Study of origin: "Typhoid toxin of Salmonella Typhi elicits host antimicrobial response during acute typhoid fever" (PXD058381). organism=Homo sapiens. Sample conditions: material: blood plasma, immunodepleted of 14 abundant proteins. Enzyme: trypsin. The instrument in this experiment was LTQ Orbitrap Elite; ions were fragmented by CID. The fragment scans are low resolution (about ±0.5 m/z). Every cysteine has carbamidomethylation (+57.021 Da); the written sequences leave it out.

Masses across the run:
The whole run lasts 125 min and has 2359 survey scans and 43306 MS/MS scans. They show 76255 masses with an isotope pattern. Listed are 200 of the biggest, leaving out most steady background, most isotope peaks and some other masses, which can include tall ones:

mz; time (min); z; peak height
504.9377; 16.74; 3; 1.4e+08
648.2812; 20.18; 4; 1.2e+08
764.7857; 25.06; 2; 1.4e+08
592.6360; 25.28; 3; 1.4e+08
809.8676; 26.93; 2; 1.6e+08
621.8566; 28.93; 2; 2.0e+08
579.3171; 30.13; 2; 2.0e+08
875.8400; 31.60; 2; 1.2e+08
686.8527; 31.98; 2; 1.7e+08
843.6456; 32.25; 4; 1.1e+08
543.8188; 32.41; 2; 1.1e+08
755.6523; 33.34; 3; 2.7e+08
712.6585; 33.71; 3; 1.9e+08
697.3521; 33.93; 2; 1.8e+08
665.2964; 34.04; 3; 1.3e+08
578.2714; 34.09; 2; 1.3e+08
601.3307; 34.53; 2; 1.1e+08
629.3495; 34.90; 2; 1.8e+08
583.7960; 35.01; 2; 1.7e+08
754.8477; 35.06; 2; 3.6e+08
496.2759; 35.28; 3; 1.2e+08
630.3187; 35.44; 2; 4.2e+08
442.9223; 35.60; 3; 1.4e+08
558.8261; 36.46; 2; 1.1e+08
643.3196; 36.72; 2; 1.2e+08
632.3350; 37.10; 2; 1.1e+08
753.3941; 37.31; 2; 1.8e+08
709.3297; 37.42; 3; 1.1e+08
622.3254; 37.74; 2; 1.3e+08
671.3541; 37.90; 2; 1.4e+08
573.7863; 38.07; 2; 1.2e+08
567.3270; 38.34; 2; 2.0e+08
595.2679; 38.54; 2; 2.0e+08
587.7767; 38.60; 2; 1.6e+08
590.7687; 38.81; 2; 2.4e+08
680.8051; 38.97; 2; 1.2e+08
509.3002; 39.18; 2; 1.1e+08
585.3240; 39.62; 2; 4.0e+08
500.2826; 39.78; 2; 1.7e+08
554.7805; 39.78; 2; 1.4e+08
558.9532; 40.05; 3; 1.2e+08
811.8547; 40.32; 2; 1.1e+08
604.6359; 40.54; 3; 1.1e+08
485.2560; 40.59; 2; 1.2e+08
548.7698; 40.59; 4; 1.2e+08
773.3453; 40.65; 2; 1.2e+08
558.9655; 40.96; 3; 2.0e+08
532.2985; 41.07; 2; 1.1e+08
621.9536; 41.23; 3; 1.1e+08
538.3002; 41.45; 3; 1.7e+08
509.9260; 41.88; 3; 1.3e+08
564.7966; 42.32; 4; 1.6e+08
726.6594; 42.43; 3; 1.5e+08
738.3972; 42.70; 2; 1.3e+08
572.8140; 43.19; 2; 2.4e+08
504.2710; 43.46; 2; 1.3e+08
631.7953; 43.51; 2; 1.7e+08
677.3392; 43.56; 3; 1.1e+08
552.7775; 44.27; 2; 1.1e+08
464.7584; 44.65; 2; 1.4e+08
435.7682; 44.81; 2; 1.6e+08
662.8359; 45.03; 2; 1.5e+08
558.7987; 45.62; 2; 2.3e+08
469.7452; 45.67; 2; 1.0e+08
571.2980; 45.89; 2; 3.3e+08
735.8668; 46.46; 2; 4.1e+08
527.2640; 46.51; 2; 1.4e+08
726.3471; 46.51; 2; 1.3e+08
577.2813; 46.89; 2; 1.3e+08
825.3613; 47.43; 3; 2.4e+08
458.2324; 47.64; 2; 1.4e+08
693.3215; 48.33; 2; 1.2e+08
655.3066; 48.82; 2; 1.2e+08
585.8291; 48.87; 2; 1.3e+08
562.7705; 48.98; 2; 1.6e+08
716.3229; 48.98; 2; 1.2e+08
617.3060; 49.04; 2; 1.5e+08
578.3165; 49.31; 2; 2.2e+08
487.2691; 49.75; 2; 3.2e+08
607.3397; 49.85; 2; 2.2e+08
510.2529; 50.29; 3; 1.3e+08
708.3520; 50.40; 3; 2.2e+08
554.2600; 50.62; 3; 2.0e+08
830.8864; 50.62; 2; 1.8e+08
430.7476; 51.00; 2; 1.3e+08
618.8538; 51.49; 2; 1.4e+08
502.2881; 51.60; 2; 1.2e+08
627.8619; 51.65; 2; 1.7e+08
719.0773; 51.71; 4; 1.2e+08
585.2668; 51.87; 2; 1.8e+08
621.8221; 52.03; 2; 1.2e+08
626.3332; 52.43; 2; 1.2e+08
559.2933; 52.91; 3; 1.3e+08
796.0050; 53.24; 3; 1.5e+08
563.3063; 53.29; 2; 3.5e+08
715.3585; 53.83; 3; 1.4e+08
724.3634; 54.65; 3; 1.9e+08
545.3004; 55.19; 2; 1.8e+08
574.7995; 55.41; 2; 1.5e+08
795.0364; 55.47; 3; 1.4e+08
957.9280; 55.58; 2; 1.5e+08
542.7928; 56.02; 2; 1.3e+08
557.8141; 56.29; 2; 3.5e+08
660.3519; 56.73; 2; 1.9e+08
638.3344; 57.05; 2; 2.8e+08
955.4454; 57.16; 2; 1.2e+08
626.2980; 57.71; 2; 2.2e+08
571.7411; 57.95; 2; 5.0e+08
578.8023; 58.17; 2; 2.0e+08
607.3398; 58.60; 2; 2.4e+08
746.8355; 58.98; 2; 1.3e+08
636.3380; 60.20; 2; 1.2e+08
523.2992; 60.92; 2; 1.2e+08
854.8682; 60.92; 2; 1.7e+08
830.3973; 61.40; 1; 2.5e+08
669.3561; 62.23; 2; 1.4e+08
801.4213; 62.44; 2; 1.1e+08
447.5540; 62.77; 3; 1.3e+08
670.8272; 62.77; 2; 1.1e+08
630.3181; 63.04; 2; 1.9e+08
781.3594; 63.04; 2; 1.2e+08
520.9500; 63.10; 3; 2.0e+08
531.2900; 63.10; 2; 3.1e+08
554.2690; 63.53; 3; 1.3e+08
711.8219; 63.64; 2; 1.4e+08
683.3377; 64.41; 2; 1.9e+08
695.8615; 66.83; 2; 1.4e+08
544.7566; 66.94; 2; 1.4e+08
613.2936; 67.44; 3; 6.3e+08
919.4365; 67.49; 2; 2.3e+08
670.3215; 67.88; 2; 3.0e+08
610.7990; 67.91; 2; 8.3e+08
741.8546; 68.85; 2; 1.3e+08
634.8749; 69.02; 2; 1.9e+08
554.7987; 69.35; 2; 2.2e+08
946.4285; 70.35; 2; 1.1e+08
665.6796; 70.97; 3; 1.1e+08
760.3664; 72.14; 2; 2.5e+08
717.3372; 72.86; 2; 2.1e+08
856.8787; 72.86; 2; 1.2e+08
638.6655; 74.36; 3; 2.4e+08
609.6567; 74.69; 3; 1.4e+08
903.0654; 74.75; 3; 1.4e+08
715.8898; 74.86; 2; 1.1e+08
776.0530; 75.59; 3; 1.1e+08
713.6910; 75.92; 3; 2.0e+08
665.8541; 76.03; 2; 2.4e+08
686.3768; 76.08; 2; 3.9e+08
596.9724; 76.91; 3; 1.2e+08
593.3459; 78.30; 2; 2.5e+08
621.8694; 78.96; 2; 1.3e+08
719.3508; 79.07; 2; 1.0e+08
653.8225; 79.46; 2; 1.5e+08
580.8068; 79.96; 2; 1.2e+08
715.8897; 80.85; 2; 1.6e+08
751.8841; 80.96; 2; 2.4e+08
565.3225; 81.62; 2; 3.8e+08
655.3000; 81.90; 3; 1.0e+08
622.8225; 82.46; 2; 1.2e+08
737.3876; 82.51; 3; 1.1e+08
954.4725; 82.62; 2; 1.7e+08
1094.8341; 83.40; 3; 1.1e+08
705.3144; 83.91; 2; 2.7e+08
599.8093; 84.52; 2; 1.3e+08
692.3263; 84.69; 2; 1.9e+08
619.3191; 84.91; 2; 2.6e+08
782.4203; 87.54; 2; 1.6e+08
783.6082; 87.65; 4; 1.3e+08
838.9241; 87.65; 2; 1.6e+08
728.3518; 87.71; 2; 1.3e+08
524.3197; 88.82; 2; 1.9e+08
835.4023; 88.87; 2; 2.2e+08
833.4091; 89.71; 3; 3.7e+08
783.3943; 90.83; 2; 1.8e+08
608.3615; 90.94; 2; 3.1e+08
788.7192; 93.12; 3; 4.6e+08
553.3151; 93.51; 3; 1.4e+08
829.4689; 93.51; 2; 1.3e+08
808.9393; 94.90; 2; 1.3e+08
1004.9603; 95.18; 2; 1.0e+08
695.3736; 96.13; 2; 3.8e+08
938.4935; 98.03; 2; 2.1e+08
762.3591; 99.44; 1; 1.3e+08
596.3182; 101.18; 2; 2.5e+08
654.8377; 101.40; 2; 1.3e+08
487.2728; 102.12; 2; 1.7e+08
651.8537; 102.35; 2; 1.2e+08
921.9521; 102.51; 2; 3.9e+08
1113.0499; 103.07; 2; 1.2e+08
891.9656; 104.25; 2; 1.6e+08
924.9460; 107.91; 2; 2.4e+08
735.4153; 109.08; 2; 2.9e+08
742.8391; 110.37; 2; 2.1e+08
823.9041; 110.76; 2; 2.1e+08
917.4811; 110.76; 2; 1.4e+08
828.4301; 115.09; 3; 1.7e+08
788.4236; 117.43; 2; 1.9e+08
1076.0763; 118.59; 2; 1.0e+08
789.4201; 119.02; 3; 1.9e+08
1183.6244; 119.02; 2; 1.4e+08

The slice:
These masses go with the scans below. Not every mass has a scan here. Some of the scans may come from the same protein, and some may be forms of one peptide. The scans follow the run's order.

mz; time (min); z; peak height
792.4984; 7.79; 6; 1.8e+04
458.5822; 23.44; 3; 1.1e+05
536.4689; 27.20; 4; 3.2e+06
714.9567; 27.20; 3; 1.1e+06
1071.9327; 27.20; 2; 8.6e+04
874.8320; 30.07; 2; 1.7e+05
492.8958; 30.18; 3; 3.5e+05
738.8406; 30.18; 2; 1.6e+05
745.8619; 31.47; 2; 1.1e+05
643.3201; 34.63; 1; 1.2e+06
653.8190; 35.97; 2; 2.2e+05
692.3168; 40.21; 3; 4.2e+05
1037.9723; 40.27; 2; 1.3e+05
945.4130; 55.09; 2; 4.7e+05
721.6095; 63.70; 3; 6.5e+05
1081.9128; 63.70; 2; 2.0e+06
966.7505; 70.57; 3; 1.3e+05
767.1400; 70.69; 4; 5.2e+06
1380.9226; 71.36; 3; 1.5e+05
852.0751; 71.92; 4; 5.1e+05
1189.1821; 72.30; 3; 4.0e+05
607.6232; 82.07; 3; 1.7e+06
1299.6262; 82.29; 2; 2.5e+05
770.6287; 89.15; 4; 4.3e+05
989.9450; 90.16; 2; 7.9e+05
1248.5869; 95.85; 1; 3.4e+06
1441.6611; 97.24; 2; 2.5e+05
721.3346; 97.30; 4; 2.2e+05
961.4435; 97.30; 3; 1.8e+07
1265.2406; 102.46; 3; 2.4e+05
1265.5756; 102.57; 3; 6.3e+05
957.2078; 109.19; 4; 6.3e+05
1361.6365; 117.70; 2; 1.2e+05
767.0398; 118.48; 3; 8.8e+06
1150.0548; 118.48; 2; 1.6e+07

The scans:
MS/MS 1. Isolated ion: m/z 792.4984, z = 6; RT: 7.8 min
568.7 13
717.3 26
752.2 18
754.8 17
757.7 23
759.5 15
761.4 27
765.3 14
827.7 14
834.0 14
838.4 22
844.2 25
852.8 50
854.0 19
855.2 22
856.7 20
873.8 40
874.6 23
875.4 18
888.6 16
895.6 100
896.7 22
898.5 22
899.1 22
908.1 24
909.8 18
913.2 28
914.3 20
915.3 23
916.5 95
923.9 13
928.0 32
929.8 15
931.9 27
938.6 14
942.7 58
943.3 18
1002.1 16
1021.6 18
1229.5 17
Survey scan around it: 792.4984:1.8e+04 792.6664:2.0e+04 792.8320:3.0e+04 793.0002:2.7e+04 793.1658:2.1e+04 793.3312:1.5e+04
Marked peaks: no assignments
Peptide: unassigned

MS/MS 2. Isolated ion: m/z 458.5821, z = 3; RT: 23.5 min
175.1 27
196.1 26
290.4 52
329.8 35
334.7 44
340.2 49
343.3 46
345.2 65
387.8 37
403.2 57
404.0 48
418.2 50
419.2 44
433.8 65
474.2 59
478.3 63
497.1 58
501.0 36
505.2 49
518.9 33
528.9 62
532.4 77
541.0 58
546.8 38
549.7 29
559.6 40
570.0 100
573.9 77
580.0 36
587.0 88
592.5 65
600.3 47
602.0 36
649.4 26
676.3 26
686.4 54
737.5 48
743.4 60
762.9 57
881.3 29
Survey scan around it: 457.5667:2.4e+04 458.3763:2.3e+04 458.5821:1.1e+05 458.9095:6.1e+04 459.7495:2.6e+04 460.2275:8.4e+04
Marked peaks: y1 +R = 175.1 | y3 +KD = 418.2 | b11^2 = 600.3
Peptide: LAMALVLDEKDR
Confidence in the match: possible
Runners-up: PSHRARKPPGDR [unlikely]

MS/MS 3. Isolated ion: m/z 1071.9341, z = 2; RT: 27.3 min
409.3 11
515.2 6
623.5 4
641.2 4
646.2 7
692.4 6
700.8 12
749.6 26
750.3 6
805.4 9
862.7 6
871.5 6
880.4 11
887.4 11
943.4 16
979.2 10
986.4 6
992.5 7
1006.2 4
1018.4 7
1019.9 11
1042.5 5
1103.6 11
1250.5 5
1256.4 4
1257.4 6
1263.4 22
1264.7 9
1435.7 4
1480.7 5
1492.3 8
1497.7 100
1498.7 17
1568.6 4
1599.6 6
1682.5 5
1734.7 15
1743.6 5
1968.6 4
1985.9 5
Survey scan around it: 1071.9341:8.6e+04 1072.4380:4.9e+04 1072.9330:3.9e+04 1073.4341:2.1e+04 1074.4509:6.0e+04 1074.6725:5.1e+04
Marked peaks: y3 +PHR = 409.3 | y7 = 887.4 | y9 +TD = 1103.6 | y10 +C = 1263.4 | y11^2 +H = 700.8 | y12 +P = 1497.7 | y12^2 = 749.6 | y15^2 +CDI = 943.4 | y16^2 +A = 979.2 | b6 = 646.2 | b8 +PH = 880.4 | b11 +CTD = 1256.4 | b15 = 1734.7 | y10-H2O^2 = 623.5 | y12-NH3 = 1480.7 | b5-H2O = 515.2 | y12+i = 1498.7
Peptide: GEACDIPHCTDNCGFPHR
Confidence in the match: probable

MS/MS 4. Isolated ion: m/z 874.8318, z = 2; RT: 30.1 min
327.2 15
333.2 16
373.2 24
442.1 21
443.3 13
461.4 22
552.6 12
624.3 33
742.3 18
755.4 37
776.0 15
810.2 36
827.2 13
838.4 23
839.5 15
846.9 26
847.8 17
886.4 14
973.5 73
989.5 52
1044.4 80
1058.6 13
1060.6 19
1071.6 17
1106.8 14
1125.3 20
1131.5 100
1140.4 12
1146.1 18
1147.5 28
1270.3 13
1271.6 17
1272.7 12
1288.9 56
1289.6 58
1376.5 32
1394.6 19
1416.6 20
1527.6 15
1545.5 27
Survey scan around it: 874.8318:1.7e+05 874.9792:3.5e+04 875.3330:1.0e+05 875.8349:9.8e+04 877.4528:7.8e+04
Marked peaks: y3 +EGK = 333.2 | y4 +Q = 461.4 | y5 +Y = 624.3 | y6 +M = 755.4 | y8 +SM[Oxidation] = 989.5 | y9 +A = 1060.6 | y11 +CS[Dehydrated] = 1289.6 | y12 +S = 1376.5 | b4 = 373.2 | b11 = 1125.3 | b13 +YQ = 1416.6 | b14 +E = 1545.5 | b5-H2O = 442.1 | b8-H2O = 742.3 | b12-H2O = 1270.3 | b14-H2O = 1527.6
Peptide: ADGESCS[Dehydrated]ASM[Oxidation]MYQEGK
Confidence in the match: possible
Runners-up: AD[Dehydrated]GESCSASM[Oxidation]MYQEGK [unlikely]; ADGES[Dehydrated]CSASM[Oxidation]MYQEGK [unlikely]

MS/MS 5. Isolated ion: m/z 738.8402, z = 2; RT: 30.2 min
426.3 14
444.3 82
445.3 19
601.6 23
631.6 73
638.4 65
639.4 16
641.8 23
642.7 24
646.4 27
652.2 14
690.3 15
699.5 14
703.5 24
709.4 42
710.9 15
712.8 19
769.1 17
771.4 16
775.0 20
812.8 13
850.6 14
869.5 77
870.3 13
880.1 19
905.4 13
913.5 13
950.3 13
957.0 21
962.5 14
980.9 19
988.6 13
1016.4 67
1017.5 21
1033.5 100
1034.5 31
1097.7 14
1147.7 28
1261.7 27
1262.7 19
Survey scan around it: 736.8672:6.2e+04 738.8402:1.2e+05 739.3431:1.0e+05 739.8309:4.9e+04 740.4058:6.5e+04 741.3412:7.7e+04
Marked peaks: y4 = 444.3 | y6 +GH = 638.4 | y7 +A = 709.4 | y8 +C = 869.5 | y10 +MF = 1147.7 | y11 +N = 1261.7 | y11^2 = 631.6 | b9 = 1033.5 | y4-H2O or y8-H2O^2 = 426.3 | y9 or b9-NH3 = 1016.4 | y4+i = 445.3 | y6+i = 639.4 | y8+i = 870.3 | b9+i = 1034.5 | y11+i = 1262.7
Peptide: SQNMFCAGHPSLK
Confidence in the match: probable

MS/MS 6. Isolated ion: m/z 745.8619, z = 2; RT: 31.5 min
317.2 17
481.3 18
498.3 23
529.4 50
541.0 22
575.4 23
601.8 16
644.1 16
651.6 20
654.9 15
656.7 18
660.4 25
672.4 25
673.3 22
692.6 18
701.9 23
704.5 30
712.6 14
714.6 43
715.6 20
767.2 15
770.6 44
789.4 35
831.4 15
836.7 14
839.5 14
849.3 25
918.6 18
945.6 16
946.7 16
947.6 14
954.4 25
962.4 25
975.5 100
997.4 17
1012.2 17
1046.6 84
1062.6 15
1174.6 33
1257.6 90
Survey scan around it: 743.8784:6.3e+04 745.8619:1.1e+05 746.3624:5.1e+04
Marked peaks: y5 = 529.4 | y6 +M = 660.4 | y7 +E = 789.4 | y8 +E = 918.6 | y9 +G = 975.5 | y10 +A = 1046.6 | y11 +Q = 1174.6 | b4 = 317.2 | b9 = 831.4 | b10 +M = 962.4 | b13 +PVV = 1257.6 | b6-H2O = 498.3
Peptide: SAGTQAGEEMPVVSK
Confidence in the match: probable

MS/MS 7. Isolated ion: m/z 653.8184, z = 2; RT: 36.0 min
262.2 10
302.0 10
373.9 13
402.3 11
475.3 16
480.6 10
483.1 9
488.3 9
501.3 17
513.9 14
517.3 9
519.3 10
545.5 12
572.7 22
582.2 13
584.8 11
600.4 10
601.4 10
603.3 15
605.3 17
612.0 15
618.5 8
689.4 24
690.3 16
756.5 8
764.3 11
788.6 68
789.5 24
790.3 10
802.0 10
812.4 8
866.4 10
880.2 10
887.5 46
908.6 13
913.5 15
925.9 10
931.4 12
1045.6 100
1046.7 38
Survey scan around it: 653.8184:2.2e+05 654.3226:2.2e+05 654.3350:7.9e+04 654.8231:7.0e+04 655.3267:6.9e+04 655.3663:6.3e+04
Marked peaks: y4 = 475.3 | y6 +DV = 689.4 | y7 +V = 788.6 | y8 +V = 887.5 | y10 +GT = 1045.6 | y11^2 +C = 603.3 | b5 = 519.3 | b6 +V = 618.5 | b9 +DVV = 931.4 | b4-H2O = 402.3 | b5-H2O = 501.3 | b6-H2O = 600.4 | b9-H2O = 913.5 | b2 or y2 = 262.2 | y7+i = 789.5 | y10+i = 1046.7
Peptide: TCGTVVDVVNDK
Confidence in the match: confident

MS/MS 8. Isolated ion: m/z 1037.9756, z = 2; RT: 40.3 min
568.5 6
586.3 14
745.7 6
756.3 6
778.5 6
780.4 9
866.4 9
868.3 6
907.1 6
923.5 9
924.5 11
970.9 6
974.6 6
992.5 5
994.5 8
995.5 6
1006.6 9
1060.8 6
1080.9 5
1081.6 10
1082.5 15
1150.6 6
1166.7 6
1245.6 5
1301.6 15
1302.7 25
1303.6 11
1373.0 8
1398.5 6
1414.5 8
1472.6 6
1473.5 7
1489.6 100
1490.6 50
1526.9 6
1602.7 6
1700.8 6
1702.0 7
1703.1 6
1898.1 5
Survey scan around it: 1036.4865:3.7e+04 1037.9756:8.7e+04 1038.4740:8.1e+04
Marked peaks: y6 = 778.5 | y8 +VE = 1006.6 | y9 +C = 1166.7 | y12 +PPE = 1489.6 | y12^2 = 745.7 | y13 +L = 1602.7 | b5 = 586.3 | b7 +PP = 780.4 | y12-NH3 = 1472.6 | b5-H2O = 568.5 | b10-H2O = 1150.6 | y12-NH3+i = 1473.5 | y12+i = 1490.6
Peptide: GKWTLPPECVENNENCK
Confidence in the match: probable

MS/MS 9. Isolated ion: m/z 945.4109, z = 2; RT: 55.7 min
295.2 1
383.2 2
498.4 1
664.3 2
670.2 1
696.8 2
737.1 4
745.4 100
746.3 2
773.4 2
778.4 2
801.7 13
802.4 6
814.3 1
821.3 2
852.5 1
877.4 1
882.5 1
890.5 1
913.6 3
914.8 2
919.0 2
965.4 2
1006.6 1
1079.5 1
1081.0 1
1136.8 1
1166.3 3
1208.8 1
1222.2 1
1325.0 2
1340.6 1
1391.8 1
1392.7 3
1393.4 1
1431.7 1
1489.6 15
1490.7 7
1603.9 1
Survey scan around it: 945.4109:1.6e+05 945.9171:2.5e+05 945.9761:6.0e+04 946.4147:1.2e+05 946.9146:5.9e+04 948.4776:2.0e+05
Against scan 8, the neutral mass is about 185.13 Da lighter. Shared peaks include that scan's y6, y9, y12 and y12^2.
Marked peaks: y5 = 664.3 | y6 +N = 778.4 | y9 +CVE = 1166.3 | y11 +PE = 1392.7 | y11^2 = 696.8 | y12 +P = 1489.6 | y12^2 = 745.4 | y13^2 +L = 801.7 | b3-H2O = 383.2 | y12+i = 1490.7
Peptide: WTLPPECVENNENCK
Confidence in the match: probable

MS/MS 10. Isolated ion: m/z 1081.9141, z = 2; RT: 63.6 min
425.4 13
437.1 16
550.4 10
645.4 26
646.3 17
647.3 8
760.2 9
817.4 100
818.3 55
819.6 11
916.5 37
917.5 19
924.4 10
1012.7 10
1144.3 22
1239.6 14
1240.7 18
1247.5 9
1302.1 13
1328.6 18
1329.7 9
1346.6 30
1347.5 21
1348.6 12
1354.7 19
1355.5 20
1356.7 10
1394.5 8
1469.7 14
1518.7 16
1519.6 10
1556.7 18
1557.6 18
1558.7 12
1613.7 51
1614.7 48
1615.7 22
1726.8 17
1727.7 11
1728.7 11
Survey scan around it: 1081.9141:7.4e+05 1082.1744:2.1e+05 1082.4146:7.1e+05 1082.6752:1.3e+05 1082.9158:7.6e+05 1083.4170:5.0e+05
Marked peaks: y3 +SYR = 425.4 | y5 +GY = 645.4 | y7 +GD = 817.4 | y8 +V = 916.5 | y10 +CY = 1239.6 | y11 +D = 1354.7 | y12 +D = 1469.7 | y13 +S = 1556.7 | y14 +G = 1613.7 | y15 +I = 1726.8 | b3 +FCE = 437.1 | b4 +I = 550.4 | b8 = 924.4 | b10 +CY = 1247.5 | b11 +V = 1346.6 | b13 +GD = 1518.7 | b11-H2O = 1328.6 | y7+i = 818.3 | y8+i = 917.5 | b11-H2O+i = 1329.7 | b11+i = 1347.5 | y11+i = 1355.5 | b13+i = 1519.6 | y13+i = 1557.6 | y14+i = 1614.7 | y15+i = 1727.7
Peptide: FCEIGSDDCYVGDGYSYR
Confidence in the match: confident

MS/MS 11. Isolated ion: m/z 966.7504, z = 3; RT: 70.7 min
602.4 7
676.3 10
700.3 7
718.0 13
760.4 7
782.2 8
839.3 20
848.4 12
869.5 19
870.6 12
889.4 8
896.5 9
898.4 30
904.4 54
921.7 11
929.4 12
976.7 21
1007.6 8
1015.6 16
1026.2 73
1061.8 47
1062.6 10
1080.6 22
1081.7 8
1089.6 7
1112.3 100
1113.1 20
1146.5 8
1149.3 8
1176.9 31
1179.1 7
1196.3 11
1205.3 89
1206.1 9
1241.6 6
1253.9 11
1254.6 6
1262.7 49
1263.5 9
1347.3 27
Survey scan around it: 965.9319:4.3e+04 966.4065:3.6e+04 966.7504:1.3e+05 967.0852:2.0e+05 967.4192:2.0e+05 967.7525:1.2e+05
Marked peaks: y6 = 602.4 | y9 +PGI = 869.5 | y11 +PN = 1080.6 | y14^2 +GHC = 718.0 | y16^2 +GA = 782.2 | y17^2 +N = 839.3 | y18^2 +D = 896.5 | y19^2 +C = 976.7 | y20^2 +V = 1026.2 | y21^2 +A = 1061.8 | y22^2 +T = 1112.3 | y23^2 +E = 1176.9 | y24^2 +G = 1205.3 | y25^2 +D = 1262.7 | y26^3 +W = 904.4 | b6 = 676.3 | b8 +TA = 848.4 | b19^2 = 1015.6 | b22^2 +PGI = 1149.3 | y24-H2O^2 = 1196.3 | b9-H2O = 929.4 | b10-H2O = 1089.6 | y9+i = 870.6 | y11+i = 1081.7
Peptide: GMWDGETAVCDNGAGHCPNPGISLGAVR
Confidence in the match: confident

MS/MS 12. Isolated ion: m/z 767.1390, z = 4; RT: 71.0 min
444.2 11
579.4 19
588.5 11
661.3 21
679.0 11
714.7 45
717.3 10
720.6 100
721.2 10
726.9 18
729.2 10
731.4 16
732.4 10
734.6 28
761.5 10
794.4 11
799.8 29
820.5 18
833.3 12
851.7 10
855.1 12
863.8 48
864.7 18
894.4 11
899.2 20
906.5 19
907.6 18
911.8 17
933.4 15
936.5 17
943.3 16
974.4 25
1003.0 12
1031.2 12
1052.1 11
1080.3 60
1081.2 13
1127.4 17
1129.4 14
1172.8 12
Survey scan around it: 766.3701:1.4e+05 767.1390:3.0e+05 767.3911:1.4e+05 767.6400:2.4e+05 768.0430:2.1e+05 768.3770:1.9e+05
Marked peaks: y4 = 444.2 | y7 +PGY = 761.5 | y13^2 = 679.0 | y14^2 +A = 714.7 | y16^2 +VA = 799.8 | y21^2 = 1080.3 | y21^3 = 720.6 | b6 = 661.3 | b8 +MN = 906.5 | b11^2 +PDG = 588.5 | b13^2 +YE = 734.6 | y11^2 or b11-H2O^2 = 579.4 | b16^2 or y17-H2O^2 = 855.1 | y17^2 or y25^3 = 863.8
Peptide: IHILPSMNPDGYEVAAAQGPNKPGYLVGR via the M+1 peak
Confidence in the match: likely

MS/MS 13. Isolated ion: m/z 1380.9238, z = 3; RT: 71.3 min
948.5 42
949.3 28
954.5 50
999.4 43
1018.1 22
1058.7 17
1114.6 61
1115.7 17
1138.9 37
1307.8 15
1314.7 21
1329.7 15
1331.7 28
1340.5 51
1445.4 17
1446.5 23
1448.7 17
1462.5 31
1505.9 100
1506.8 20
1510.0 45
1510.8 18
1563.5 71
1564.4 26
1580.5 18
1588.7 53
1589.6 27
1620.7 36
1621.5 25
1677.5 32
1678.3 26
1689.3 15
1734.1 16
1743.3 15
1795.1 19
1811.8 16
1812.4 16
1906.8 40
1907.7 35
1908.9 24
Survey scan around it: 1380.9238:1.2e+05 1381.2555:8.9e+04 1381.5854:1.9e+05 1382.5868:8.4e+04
Marked peaks: y9 = 948.5 | y18^2 = 954.5 | y21^2 +LQK = 1138.9 | y25^2 = 1340.5 | y28^2 +SMI = 1505.9 | y29^2 +D = 1563.5 | y30^2 +D = 1620.7 | y31^2 +I = 1677.5 | y33^2 +HM = 1811.8 | b25^2 = 1446.5 | b8-NH3 = 999.4 | b12-NH3 = 1445.4 | b12 or y27^2 = 1462.5 | y9+i = 949.3
Peptide: QLYDHMIDDSMICAGNLQKPGQDTCQ[Deamidated]GDSGGPLTCEK
Confidence in the match: unlikely
Runners-up: QLYDHMIDDSMICAGN[Deamidated]LQKPGQDTCQGDSGGPLTCEK [unlikely]; QLYDHMIDDSMICAGNLQKPGQ[Deamidated]DTCQGDSGGPLTCEK [unlikely]; QLYDHMIDDSMICAGNLQKPGQDTCQGDSGGPLTCEK via the M+1 peak [unlikely]

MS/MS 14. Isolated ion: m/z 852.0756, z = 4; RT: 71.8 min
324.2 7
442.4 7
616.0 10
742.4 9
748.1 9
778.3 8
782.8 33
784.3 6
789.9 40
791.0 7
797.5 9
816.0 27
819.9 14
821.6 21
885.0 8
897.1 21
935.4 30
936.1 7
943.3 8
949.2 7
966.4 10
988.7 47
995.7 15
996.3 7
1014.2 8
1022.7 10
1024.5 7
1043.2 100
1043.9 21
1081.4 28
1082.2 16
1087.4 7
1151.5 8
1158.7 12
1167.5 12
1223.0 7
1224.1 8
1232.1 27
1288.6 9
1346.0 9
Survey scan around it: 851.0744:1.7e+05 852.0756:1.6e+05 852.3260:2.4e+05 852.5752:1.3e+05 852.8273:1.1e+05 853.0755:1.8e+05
Marked peaks: y6^2 = 324.2 | y13^2 = 748.1 | y17^2 = 1022.7 | y21^2 = 1288.6 | y22^3 +I = 897.1 | y23^3 +D = 935.4 | y24^3 +C = 988.7 | y25^3 +Y = 1043.2 | b3 +YDY = 442.4 | b7 = 943.3 | b15^2 = 1024.5 | y15-H2O^2 = 885.0 | y20-H2O^2 = 1223.0 | y19^2 or b18-H2O^2 = 1167.5 | y20^2 or b19-H2O^2 = 1232.1
Peptide: YDYCDILECEEECMHCSGEN[Deamidated]YDGKISK
Confidence in the match: possible
Runners-up: YDYCDILECEEECMHCSGENYDGKISK via the M+1 peak [unlikely]

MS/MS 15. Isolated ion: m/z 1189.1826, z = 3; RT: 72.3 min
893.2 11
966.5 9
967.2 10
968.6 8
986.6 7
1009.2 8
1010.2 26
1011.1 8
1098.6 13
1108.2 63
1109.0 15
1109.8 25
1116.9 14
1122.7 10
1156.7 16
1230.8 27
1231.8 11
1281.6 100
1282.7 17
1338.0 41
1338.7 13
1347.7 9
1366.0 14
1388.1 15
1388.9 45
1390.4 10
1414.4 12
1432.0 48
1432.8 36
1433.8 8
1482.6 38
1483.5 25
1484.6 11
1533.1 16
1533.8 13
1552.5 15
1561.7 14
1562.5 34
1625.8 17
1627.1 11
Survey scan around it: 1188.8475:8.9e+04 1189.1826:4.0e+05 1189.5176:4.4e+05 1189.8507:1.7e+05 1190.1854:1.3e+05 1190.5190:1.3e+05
Marked peaks: y11 = 1347.7 | y15^2 = 893.2 | y17^2 +SF = 1010.2 | y19^2 +PV = 1108.2 | y22^2 +TMN[Deamidated] = 1281.6 | y23^2 +L = 1338.0 | y24^2 +T = 1388.9 | y25^2 +S = 1432.0 | y26^2 +T = 1482.6 | y27^2 +T = 1533.1 | y28^2 +G = 1561.7 | y30^3 +NE = 1122.7 | b10-H2O = 986.6 | y16^2 or y8-H2O = 966.5
Peptide: VTNEGTTSTLTMN[Deamidated]PVSFGNEHSYLCTATCESR
Confidence in the match: possible
Runners-up: VTNEGTTSTLTMNPVSFGN[Deamidated]EHSYLCTATCESR [possible]

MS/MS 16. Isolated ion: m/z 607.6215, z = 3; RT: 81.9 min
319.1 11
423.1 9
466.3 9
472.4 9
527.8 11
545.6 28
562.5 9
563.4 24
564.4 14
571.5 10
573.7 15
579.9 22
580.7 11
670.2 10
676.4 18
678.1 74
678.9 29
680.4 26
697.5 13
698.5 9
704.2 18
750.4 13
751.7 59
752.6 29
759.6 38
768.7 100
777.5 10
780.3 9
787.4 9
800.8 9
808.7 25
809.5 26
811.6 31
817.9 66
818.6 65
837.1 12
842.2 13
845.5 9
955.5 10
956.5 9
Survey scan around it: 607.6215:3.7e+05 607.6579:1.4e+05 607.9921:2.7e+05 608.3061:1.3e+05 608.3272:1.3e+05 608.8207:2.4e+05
Marked peaks: y6 = 697.5 | y7^2 +F = 423.1 | y8^2 +V = 472.4 | y11^2 +PWQ = 678.1 | y12^2 +F = 751.7 | y13^2 +N = 808.7 | y14^2 +G = 837.1 | b3 +M[Oxidation]GN = 319.1 | b4 +F = 466.3 | b5 +P = 563.4 | b9^2 = 562.5 | b11^2 +TN = 670.2 | y6-NH3 = 680.4
Peptide: M[Oxidation]GNFPWQVFTNIHGR via the M+1 peak
Confidence in the match: likely
Runners-up: M[Oxidation]GNFPWQVFTN[Deamidated]IHGR [unlikely]

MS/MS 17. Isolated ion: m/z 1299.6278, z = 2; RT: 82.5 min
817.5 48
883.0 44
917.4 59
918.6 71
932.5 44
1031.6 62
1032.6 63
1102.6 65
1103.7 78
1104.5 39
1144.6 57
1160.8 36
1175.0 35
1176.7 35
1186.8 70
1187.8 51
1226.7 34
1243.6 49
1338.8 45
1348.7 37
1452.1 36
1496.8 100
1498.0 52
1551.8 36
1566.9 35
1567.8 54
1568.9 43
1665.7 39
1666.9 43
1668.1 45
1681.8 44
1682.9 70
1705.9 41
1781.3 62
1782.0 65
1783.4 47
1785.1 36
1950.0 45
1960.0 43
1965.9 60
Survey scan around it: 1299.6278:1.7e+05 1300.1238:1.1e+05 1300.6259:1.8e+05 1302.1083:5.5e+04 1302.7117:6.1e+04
Marked peaks: y7 = 817.5 | y8 +D = 932.5 | y11 +YQN[Deamidated] = 1338.8 | y13 +GT = 1496.8 | y14 +A = 1567.8 | y15 +N = 1681.8 | y20^2 = 1186.8 | b7 = 917.4 | b8 +N = 1031.6 | b9 +A = 1102.6 | b13 = 1551.8 | b14 +N[Deamidated] = 1666.9 | b15 +D = 1782.0 | b17 +IA = 1965.9 | y13+i = 1498.0 | y14+i = 1568.9
Peptide: IIFHENYNAGTYQN[Deamidated]DIALIEMK
Confidence in the match: probable

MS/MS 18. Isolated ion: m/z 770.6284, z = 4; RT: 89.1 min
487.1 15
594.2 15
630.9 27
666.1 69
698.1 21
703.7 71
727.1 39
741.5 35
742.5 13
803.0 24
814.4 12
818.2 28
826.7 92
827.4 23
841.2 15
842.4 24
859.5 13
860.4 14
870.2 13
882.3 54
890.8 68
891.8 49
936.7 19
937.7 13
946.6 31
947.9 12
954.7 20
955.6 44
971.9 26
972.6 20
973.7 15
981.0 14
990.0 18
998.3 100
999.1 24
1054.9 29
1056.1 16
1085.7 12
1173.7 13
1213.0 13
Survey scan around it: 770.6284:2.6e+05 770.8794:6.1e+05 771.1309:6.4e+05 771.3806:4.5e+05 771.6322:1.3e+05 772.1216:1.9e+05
Marked peaks: y8 = 936.7 | y13^2 = 727.1 | y15^2 +QA = 826.7 | y16^2 +Q = 890.8 | y16^3 = 594.2 | y17^2 +Q = 954.7 | y18^2 +S = 998.3 | y18^3 = 666.1 | y19^2 +L = 1054.9 | y19^3 = 703.7 | y20^3 +L = 741.5 | y23^3 +SNW = 870.2 | b7 = 859.5 | b8 +L = 972.6 | b9 +L = 1085.7 | b14^2 = 814.4 | b7-NH3 = 842.4 | y22^3 or b7-H2O = 841.2 | y8+i = 937.7 | b8+i = 973.7
Peptide: LQETSNWLLSQQQAD[Dehydrated]GSFQDLSPVIHR
Confidence in the match: unlikely
Runners-up: LQETSNWLLSQQQADGSFQD[Dehydrated]LSPVIHR [unlikely]

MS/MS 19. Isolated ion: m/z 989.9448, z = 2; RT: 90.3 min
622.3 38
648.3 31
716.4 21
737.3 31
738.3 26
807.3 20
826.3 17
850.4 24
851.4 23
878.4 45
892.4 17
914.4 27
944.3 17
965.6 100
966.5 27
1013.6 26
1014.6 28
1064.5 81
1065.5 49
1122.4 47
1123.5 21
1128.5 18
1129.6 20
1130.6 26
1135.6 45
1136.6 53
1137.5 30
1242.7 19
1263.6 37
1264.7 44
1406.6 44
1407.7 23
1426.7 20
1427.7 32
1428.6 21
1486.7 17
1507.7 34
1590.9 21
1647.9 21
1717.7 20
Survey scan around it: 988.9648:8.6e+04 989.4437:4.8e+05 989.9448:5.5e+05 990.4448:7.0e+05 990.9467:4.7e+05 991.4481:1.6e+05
Marked peaks: y5 = 622.3 | y6 +D = 737.3 | y7 +L = 850.4 | y8 +D = 965.6 | y9 +V = 1064.5 | y10 +A = 1135.6 | y11 +Q = 1263.6 | y12 +Y = 1426.7 | b8 = 914.4 | b9 +V = 1013.6 | b10 +D = 1128.5 | b7-NH3 = 826.3 | y8+i = 966.5 | y9+i = 1065.5
Peptide: GFLAYYQAVDLDECASR via the M+1 peak
Confidence in the match: probable

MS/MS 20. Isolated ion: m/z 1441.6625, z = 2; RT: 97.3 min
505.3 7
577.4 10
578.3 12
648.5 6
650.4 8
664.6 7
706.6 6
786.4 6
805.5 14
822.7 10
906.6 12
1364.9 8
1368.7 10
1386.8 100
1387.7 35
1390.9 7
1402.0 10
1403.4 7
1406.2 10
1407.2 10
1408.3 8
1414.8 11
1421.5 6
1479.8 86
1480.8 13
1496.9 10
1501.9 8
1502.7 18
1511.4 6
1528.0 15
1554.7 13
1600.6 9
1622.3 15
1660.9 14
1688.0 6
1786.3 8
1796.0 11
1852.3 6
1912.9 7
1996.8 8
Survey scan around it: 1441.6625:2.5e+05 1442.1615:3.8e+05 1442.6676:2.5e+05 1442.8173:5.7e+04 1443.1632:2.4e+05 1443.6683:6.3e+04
Marked peaks: y6 = 650.4 | y12 = 1386.8 | y13 +D = 1501.9 | y14 +V = 1600.6 | b7 = 822.7 | b14 = 1496.9 | b5-NH3 = 577.4 | b7-NH3 = 805.5 | b8-NH3 = 906.6 | b13-NH3 = 1364.9 | b14-NH3 = 1479.8 | b17-H2O = 1852.3 | y12-H2O or y25-H2O^2 = 1368.7 | y12+i = 1387.7 | b14-NH3+i = 1480.8
Peptide: QRPPDLDTSSNAVDLLFFTDESGDSR
Confidence in the match: probable

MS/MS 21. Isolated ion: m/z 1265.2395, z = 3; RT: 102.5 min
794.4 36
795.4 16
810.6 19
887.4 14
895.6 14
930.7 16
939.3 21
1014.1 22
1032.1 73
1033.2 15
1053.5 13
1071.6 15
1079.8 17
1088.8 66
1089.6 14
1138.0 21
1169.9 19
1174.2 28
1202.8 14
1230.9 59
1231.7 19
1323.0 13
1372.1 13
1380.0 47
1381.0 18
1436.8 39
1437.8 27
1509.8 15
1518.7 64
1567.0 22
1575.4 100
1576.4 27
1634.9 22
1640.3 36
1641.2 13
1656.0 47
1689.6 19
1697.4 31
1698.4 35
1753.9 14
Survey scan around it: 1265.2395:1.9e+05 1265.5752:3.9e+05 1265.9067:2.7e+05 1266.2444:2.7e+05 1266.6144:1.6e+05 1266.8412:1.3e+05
Marked peaks: y6 = 794.4 | y9 +SGD = 1053.5 | y14^2 = 810.6 | y16^2 +GI = 895.6 | y17^2 +S = 939.3 | y19^2 +SV = 1032.1 | y20^2 +I = 1088.8 | y21^2 +V = 1138.0 | y23^2 +NA = 1230.9 | y25^2 +LA = 1323.0 | y26^2 +N = 1380.0 | y27^2 +N = 1436.8 | y29^2 +NY = 1575.4 | y31^2 +DE = 1697.4 | y32^2 +L = 1753.9 | y32^3 = 1169.9 | y33^3 +V = 1202.8 | y6+i = 795.4
Peptide: GMVLDENYNNLANAVISVSGINHDVTSGDHGDYFR
Confidence in the match: probable

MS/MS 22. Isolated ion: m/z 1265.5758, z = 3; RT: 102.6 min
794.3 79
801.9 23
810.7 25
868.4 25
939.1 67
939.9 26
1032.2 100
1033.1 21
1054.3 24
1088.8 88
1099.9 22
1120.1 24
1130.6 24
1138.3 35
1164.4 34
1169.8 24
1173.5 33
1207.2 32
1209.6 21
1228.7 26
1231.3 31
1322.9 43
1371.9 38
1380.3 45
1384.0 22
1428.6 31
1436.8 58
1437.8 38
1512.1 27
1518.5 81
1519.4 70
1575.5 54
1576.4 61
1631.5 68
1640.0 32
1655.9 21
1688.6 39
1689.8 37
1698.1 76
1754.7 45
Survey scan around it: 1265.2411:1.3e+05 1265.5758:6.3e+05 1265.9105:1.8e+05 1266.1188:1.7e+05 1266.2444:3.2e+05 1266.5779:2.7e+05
Compared with scan 21, this peptide measures about 1.01 Da heavier. The peaks in common include that scan's y6, y17^2, y21^2, y23^2, y26^2 and y32^3.
Marked peaks: y6 = 794.3 | y17^2 = 939.1 | y21^2 = 1138.3 | y22^2 +A = 1173.5 | y23^2 +N[Deamidated] = 1231.3 | y26^2 +NLA = 1380.3 | y28^2 +YN = 1518.5 | y30^2 +EN = 1640.0 | y31^2 +D = 1698.1 | y32^2 +L = 1754.7 | y32^3 = 1169.8 | b26^2 = 1371.9 | b32^2 = 1655.9 | y14^2 or b15^2 = 810.7 | y19^2 or b20^2 = 1032.2 | y20^2 or b21^2 = 1088.8
Peptide: GMVLDENYNNLAN[Deamidated]AVISVSGINHDVTSGDHGDYFR
Confidence in the match: possible
Runners-up: GMVLDENYNN[Deamidated]LANAVISVSGINHDVTSGDHGDYFR [unlikely]; GMVLDENYNNLANAVISVSGINHDVTSGDHGDYFR via the M+1 peak [unlikely]; GMVLDEN[Deamidated]YNNLANAVISVSGINHDVTSGDHGDYFR [unlikely]

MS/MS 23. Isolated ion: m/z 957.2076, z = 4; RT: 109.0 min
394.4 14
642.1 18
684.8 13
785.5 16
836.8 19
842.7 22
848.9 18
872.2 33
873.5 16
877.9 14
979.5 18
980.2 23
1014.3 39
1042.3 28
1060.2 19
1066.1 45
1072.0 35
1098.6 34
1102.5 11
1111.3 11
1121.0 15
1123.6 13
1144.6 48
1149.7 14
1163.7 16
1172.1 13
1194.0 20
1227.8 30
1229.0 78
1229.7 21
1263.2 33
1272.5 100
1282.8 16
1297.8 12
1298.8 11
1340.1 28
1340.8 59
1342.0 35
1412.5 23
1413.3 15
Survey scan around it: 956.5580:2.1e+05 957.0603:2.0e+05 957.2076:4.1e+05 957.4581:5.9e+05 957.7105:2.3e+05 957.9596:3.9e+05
Marked peaks: y8 = 872.2 | b19^2 = 1098.6 | b20^2 +F = 1172.1 | b21^2 +L = 1229.0 | b22^2 +S = 1272.5 | b27^3 = 1014.3 | b22-H2O^2 = 1263.2
Peptide: FATTFYQHLADSKNDNDNIFLSPLSISTAFAM[Oxidation]TK via the M+1 peak
Confidence in the match: likely
Runners-up: FATTFYQHLADSKNDNDN[Deamidated]IFLSPLSISTAFAM[Oxidation]TK [unlikely]; FATTFYQHLADSKNDN[Deamidated]DNIFLSPLSISTAFAM[Oxidation]TK [unlikely]; FATTFYQHLADSKN[Deamidated]DNDNIFLSPLSISTAFAM[Oxidation]TK [unlikely]

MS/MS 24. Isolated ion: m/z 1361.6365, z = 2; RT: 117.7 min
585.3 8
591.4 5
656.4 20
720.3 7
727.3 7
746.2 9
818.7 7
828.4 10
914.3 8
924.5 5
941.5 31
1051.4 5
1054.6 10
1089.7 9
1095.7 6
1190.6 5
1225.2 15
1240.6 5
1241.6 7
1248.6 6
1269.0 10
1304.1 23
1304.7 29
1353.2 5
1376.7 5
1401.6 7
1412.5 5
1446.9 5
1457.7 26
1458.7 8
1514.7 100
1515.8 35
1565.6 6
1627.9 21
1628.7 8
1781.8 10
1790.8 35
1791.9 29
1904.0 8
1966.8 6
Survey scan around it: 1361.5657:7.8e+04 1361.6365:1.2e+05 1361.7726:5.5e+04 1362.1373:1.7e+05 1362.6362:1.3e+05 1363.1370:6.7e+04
Marked peaks: y4 = 585.3 | y5 +A = 656.4 | y6 +A = 727.3 | y7 +T = 828.4 | y8 +L = 941.5 | y9 +I = 1054.6 | y10 +W = 1240.6 | y12 +GC = 1457.7 | y13 +G = 1514.7 | y14 +I = 1627.9 | y15 +Y = 1790.8 | y16 +I = 1904.0 | y19^2 +CGG = 1089.7 | y22^2 +GIT = 1225.2 | y23^2 +S = 1269.0 | y24^2 +A = 1304.1 | b17 = 1781.8 | y8-NH3 = 924.5 | y12-H2O^2 = 720.3 | b10-H2O = 914.3 | b12-H2O = 1190.6 | b13-NH3 = 1248.6 | y12+i = 1458.7 | y13+i = 1515.8 | y14+i = 1628.7 | y15+i = 1791.9
Peptide: DASGITCGGIYIGGCWILTAAHCLR
Confidence in the match: confident

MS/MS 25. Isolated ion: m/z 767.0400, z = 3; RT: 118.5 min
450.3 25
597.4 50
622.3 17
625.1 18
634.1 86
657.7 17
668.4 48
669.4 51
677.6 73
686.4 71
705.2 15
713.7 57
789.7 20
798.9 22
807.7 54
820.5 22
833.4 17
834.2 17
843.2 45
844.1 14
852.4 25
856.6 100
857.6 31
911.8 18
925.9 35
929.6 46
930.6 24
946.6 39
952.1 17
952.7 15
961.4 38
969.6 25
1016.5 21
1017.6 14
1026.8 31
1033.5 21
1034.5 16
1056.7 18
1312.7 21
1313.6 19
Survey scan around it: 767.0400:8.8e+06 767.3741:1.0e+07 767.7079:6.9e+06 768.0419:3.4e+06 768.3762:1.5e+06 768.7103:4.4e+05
Marked peaks: y4 = 450.3 | y5 +F = 597.4 | y6 +A = 668.4 | y8 +ST = 856.6 | y9 +I = 969.6 | y10 +S = 1056.7 | y12^2 +PL = 634.1 | y13^2 +S = 677.6 | y15^2 +FL = 807.7 | b6 = 686.4 | b7 +F = 833.4 | b8 +L = 946.6 | b9 +S = 1033.5 | b11^2 +PL = 622.3 | b16^2 = 852.4 | b17^2 +F = 925.9 | b18^2 +A = 961.4 | b19^2 +M = 1026.8 | y12-H2O^2 = 625.1 | b9-NH3 = 1016.5 | b12-H2O = 1312.7 | b13-H2O^2 = 713.7 | b16-H2O^2 = 843.2 | b18-H2O^2 = 952.1 | y8+i = 857.6 | b9-NH3+i = 1017.6 | b9+i = 1034.5 | b12-H2O+i = 1313.6
Peptide: NDNDNIFLSPLSISTAFAMTK
Confidence in the match: confident

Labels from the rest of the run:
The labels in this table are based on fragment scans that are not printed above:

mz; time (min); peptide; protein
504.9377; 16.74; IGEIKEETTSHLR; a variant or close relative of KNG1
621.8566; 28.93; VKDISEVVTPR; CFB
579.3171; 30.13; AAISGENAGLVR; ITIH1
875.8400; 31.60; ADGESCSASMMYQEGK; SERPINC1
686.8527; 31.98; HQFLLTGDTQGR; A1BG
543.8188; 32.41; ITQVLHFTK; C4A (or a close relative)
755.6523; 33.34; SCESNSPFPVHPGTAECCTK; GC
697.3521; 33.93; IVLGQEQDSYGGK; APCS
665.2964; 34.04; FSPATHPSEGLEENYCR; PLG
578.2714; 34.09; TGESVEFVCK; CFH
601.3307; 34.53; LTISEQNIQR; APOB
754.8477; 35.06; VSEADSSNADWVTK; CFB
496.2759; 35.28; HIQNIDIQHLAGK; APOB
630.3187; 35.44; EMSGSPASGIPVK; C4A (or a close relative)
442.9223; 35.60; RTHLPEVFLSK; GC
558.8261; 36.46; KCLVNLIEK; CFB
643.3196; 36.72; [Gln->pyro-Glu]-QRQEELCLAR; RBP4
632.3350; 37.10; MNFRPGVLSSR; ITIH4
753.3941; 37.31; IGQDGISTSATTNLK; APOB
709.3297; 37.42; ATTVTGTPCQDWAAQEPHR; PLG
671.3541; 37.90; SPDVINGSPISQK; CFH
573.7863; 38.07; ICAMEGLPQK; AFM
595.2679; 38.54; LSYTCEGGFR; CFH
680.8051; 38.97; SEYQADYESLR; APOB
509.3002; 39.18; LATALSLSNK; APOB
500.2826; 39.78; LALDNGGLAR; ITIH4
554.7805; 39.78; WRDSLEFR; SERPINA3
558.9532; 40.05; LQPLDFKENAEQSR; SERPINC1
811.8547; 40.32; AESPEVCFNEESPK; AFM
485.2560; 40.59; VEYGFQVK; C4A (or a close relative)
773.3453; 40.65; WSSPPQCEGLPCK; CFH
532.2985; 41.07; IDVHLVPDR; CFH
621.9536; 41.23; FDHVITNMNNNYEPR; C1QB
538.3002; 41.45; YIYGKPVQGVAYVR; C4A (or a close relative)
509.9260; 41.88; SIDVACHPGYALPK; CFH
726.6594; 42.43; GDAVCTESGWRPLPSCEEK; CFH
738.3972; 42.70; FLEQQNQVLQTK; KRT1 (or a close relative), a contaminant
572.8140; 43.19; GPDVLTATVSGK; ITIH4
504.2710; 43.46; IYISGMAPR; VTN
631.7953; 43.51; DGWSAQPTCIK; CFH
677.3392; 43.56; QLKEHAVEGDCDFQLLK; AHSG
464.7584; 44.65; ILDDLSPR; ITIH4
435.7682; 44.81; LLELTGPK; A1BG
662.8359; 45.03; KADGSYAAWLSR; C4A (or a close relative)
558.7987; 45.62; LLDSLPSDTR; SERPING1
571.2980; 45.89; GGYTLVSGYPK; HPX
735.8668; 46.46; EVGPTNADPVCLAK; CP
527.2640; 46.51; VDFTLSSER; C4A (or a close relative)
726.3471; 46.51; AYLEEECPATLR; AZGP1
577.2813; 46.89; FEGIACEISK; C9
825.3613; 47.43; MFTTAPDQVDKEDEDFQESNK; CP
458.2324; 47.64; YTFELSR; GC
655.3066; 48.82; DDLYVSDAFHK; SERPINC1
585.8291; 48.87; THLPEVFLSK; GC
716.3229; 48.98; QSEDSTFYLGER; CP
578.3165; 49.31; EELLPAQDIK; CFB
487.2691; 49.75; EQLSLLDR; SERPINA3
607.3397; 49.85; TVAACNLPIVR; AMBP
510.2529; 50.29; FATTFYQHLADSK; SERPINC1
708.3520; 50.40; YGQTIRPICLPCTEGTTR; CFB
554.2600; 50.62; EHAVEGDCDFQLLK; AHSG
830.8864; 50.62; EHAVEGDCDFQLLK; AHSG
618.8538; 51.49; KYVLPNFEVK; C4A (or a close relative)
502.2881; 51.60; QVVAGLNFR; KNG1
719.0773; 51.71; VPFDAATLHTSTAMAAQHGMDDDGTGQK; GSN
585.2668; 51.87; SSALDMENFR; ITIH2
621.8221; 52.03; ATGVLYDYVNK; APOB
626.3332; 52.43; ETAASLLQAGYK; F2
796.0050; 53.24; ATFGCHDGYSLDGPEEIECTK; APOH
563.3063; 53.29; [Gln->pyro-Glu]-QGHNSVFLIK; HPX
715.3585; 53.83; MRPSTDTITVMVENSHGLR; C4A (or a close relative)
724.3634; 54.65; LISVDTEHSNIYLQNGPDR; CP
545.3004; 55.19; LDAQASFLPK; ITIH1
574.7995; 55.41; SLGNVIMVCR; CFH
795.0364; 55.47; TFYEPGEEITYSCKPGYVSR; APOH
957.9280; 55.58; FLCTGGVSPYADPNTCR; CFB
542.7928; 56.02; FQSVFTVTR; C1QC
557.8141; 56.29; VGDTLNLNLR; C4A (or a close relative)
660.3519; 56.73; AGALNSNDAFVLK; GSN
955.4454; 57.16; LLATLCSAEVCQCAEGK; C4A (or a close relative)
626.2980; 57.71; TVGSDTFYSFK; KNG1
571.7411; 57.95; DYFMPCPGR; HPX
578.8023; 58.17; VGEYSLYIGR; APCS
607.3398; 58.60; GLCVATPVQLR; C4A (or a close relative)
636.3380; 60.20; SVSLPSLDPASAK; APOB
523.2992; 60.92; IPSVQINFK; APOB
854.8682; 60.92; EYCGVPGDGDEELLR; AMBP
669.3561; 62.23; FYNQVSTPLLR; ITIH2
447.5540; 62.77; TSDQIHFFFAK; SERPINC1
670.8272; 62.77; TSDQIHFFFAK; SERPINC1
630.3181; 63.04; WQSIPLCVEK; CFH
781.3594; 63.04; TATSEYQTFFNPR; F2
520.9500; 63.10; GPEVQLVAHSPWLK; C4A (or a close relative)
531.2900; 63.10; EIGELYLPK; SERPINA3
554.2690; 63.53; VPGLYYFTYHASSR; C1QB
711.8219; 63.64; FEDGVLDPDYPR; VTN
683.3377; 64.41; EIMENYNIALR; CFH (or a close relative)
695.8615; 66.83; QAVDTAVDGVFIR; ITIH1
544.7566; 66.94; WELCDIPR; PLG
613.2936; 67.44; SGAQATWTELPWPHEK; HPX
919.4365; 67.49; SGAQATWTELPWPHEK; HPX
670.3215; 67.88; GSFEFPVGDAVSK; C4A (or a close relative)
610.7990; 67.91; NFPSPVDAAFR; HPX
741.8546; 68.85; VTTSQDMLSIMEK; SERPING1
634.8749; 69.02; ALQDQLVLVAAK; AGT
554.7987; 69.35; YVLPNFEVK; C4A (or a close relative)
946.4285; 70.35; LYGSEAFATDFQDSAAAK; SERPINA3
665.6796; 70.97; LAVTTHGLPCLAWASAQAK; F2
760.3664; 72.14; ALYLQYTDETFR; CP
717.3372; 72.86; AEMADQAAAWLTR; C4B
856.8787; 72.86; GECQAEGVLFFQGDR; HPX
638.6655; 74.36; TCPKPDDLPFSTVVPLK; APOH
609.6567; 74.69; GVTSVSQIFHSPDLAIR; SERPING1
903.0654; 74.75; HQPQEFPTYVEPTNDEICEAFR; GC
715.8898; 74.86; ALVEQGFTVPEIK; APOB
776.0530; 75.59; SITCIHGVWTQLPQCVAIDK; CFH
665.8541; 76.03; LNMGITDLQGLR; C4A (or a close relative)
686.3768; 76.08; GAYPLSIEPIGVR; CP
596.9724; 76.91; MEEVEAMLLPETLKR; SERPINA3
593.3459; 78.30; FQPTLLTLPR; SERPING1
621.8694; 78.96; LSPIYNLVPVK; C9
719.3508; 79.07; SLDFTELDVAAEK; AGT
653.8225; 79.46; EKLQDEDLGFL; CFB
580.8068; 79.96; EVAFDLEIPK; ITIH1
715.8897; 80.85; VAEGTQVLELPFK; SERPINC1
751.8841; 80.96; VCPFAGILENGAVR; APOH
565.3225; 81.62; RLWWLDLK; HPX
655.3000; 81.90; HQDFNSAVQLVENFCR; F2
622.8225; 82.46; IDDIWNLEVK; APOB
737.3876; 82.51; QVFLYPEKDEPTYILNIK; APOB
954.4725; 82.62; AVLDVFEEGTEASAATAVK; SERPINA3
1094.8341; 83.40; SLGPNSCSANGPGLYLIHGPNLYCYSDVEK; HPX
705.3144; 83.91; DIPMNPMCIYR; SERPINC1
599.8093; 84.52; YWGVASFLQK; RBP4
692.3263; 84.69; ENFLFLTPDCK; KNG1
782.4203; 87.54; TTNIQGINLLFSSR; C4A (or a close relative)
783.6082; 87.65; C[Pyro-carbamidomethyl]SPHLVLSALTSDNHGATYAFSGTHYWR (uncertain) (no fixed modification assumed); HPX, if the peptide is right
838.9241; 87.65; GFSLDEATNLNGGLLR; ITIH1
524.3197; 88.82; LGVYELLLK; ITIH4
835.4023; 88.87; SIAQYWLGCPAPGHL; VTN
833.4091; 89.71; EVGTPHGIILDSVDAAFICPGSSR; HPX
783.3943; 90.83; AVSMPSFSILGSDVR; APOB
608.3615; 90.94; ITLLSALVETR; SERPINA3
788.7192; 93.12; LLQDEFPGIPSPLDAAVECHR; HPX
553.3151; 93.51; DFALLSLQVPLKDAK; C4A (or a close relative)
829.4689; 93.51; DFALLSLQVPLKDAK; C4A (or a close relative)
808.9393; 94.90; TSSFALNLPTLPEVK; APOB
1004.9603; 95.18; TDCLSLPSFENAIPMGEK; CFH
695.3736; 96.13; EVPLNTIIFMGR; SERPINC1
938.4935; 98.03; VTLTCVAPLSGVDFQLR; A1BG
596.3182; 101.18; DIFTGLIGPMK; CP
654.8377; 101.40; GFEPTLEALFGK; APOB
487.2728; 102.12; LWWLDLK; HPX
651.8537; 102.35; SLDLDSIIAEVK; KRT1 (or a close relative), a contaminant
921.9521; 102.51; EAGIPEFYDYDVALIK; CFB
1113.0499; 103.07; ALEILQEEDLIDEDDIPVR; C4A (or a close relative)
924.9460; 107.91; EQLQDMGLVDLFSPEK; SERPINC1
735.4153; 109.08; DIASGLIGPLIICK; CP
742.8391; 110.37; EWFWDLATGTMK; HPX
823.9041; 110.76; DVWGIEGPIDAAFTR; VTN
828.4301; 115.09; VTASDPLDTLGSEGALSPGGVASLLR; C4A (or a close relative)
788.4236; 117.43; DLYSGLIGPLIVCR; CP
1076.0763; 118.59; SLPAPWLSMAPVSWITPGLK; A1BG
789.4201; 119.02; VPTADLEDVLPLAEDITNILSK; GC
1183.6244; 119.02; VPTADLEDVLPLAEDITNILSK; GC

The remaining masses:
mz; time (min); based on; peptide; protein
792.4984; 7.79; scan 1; no label; -
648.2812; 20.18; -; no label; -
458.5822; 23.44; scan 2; LAMALVLDEKDR (only a guess); CDK5RAP2, if the peptide is right
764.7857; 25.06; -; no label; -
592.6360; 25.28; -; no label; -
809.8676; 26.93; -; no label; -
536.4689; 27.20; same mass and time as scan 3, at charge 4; GEACDIPHCTDNCGFPHR; ATRN
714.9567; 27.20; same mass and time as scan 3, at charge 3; GEACDIPHCTDNCGFPHR; ATRN
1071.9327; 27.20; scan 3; GEACDIPHCTDNCGFPHR; ATRN
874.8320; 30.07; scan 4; ADGESCS[Dehydrated]ASM[Oxidation]MYQEGK (site uncertain); SERPINC1
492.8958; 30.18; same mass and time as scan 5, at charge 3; SQNMFCAGHPSLK; C1R
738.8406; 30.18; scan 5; SQNMFCAGHPSLK; C1R
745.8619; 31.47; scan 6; SAGTQAGEEMPVVSK; ATRN
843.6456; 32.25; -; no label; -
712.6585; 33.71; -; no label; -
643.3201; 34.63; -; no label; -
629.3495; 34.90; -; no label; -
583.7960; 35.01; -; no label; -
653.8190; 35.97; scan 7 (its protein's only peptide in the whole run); TCGTVVDVVNDK; OIT3 (rests on one peptide)
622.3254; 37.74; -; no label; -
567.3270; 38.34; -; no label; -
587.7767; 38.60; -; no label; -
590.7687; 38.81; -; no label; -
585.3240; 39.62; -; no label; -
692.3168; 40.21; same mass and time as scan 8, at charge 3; GKWTLPPECVENNENCK; F13B
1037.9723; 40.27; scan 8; GKWTLPPECVENNENCK; F13B
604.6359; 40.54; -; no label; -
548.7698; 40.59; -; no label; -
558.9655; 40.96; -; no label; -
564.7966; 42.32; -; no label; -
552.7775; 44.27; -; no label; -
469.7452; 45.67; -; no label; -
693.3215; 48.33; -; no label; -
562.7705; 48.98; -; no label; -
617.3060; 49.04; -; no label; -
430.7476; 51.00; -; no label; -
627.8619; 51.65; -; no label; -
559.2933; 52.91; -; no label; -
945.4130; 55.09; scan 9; WTLPPECVENNENCK; F13B
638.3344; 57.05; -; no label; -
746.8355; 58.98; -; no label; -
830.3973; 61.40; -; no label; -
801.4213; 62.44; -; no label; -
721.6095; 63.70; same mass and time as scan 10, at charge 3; FCEIGSDDCYVGDGYSYR; HABP2
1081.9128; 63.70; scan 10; FCEIGSDDCYVGDGYSYR; HABP2
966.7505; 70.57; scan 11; GMWDGETAVCDNGAGHCPNPGISLGAVR; C2
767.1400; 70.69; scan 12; IHILPSMNPDGYEVAAAQGPNKPGYLVGR via the M+1 peak (uncertain); CPN1, if the peptide is right
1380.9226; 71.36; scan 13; QLYDHMIDDSMICAGNLQKPGQDTCQ[Deamidated]GDSGGPLTCEK (only a guess); HABP2, if the peptide is right
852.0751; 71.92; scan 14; YDYCDILECEEECMHCSGEN[Deamidated]YDGKISK (uncertain); PLG
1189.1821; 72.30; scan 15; VTNEGTTSTLTMN[Deamidated]PVSFGNEHSYLCTATCESR (only a guess); VCAM1, if the peptide is right
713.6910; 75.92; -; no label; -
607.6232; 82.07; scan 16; M[Oxidation]GNFPWQVFTNIHGR via the M+1 peak (uncertain); C1R
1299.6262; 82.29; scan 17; IIFHENYNAGTYQN[Deamidated]DIALIEMK; CFI
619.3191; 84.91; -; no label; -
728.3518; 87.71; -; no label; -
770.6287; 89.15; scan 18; LQETSNWLLSQQQAD[Dehydrated]GSFQDLSPVIHR (only a guess); C4B, if the peptide is right
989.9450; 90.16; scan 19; GFLAYYQAVDLDECASR via the M+1 peak; C1R
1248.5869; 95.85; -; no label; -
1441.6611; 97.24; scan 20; QRPPDLDTSSNAVDLLFFTDESGDSR; C1R
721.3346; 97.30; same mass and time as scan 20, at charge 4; QRPPDLDTSSNAVDLLFFTDESGDSR; C1R
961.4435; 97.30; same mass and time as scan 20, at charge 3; QRPPDLDTSSNAVDLLFFTDESGDSR; C1R
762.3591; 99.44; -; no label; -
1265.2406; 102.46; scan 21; GMVLDENYNNLANAVISVSGINHDVTSGDHGDYFR; CPN1
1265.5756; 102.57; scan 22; GMVLDENYNNLAN[Deamidated]AVISVSGINHDVTSGDHGDYFR (modification uncertain); CPN1
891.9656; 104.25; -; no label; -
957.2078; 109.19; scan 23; FATTFYQHLADSKNDNDNIFLSPLSISTAFAM[Oxidation]TK via the M+1 peak (modification uncertain); SERPINC1
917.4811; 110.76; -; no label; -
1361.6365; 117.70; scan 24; DASGITCGGIYIGGCWILTAAHCLR; CFI
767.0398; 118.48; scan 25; NDNDNIFLSPLSISTAFAMTK; SERPINC1
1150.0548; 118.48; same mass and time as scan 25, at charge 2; NDNDNIFLSPLSISTAFAMTK; SERPINC1

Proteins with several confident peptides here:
- Scans 3 and 6: 2 peptides of Attractin (ATRN, O75882). These scans cover residues 279-296 and 1214-1228 of its 1429 residues.
- Scans 4, 23 and 25: 3 peptides of Antithrombin-III (SERPINC1, P01008). These scans cover residues 90-123 and 274-289 of its 464 residues.
- Scans 5, 16, 19 and 20: 4 peptides of Complement C1r subcomponent (C1R, P00736). These scans cover residues 133-149, 271-296, 472-486 and 634-646 of its 705 residues.
- Scans 8 and 9: 2 peptides of Coagulation factor XIII B chain (F13B, P05160). These scans cover residues 381-397 of its 661 residues.
- Scans 17 and 24: 2 peptides of Complement factor I (CFI, P05156). These scans cover residues 359-383 and 415-436 of its 583 residues.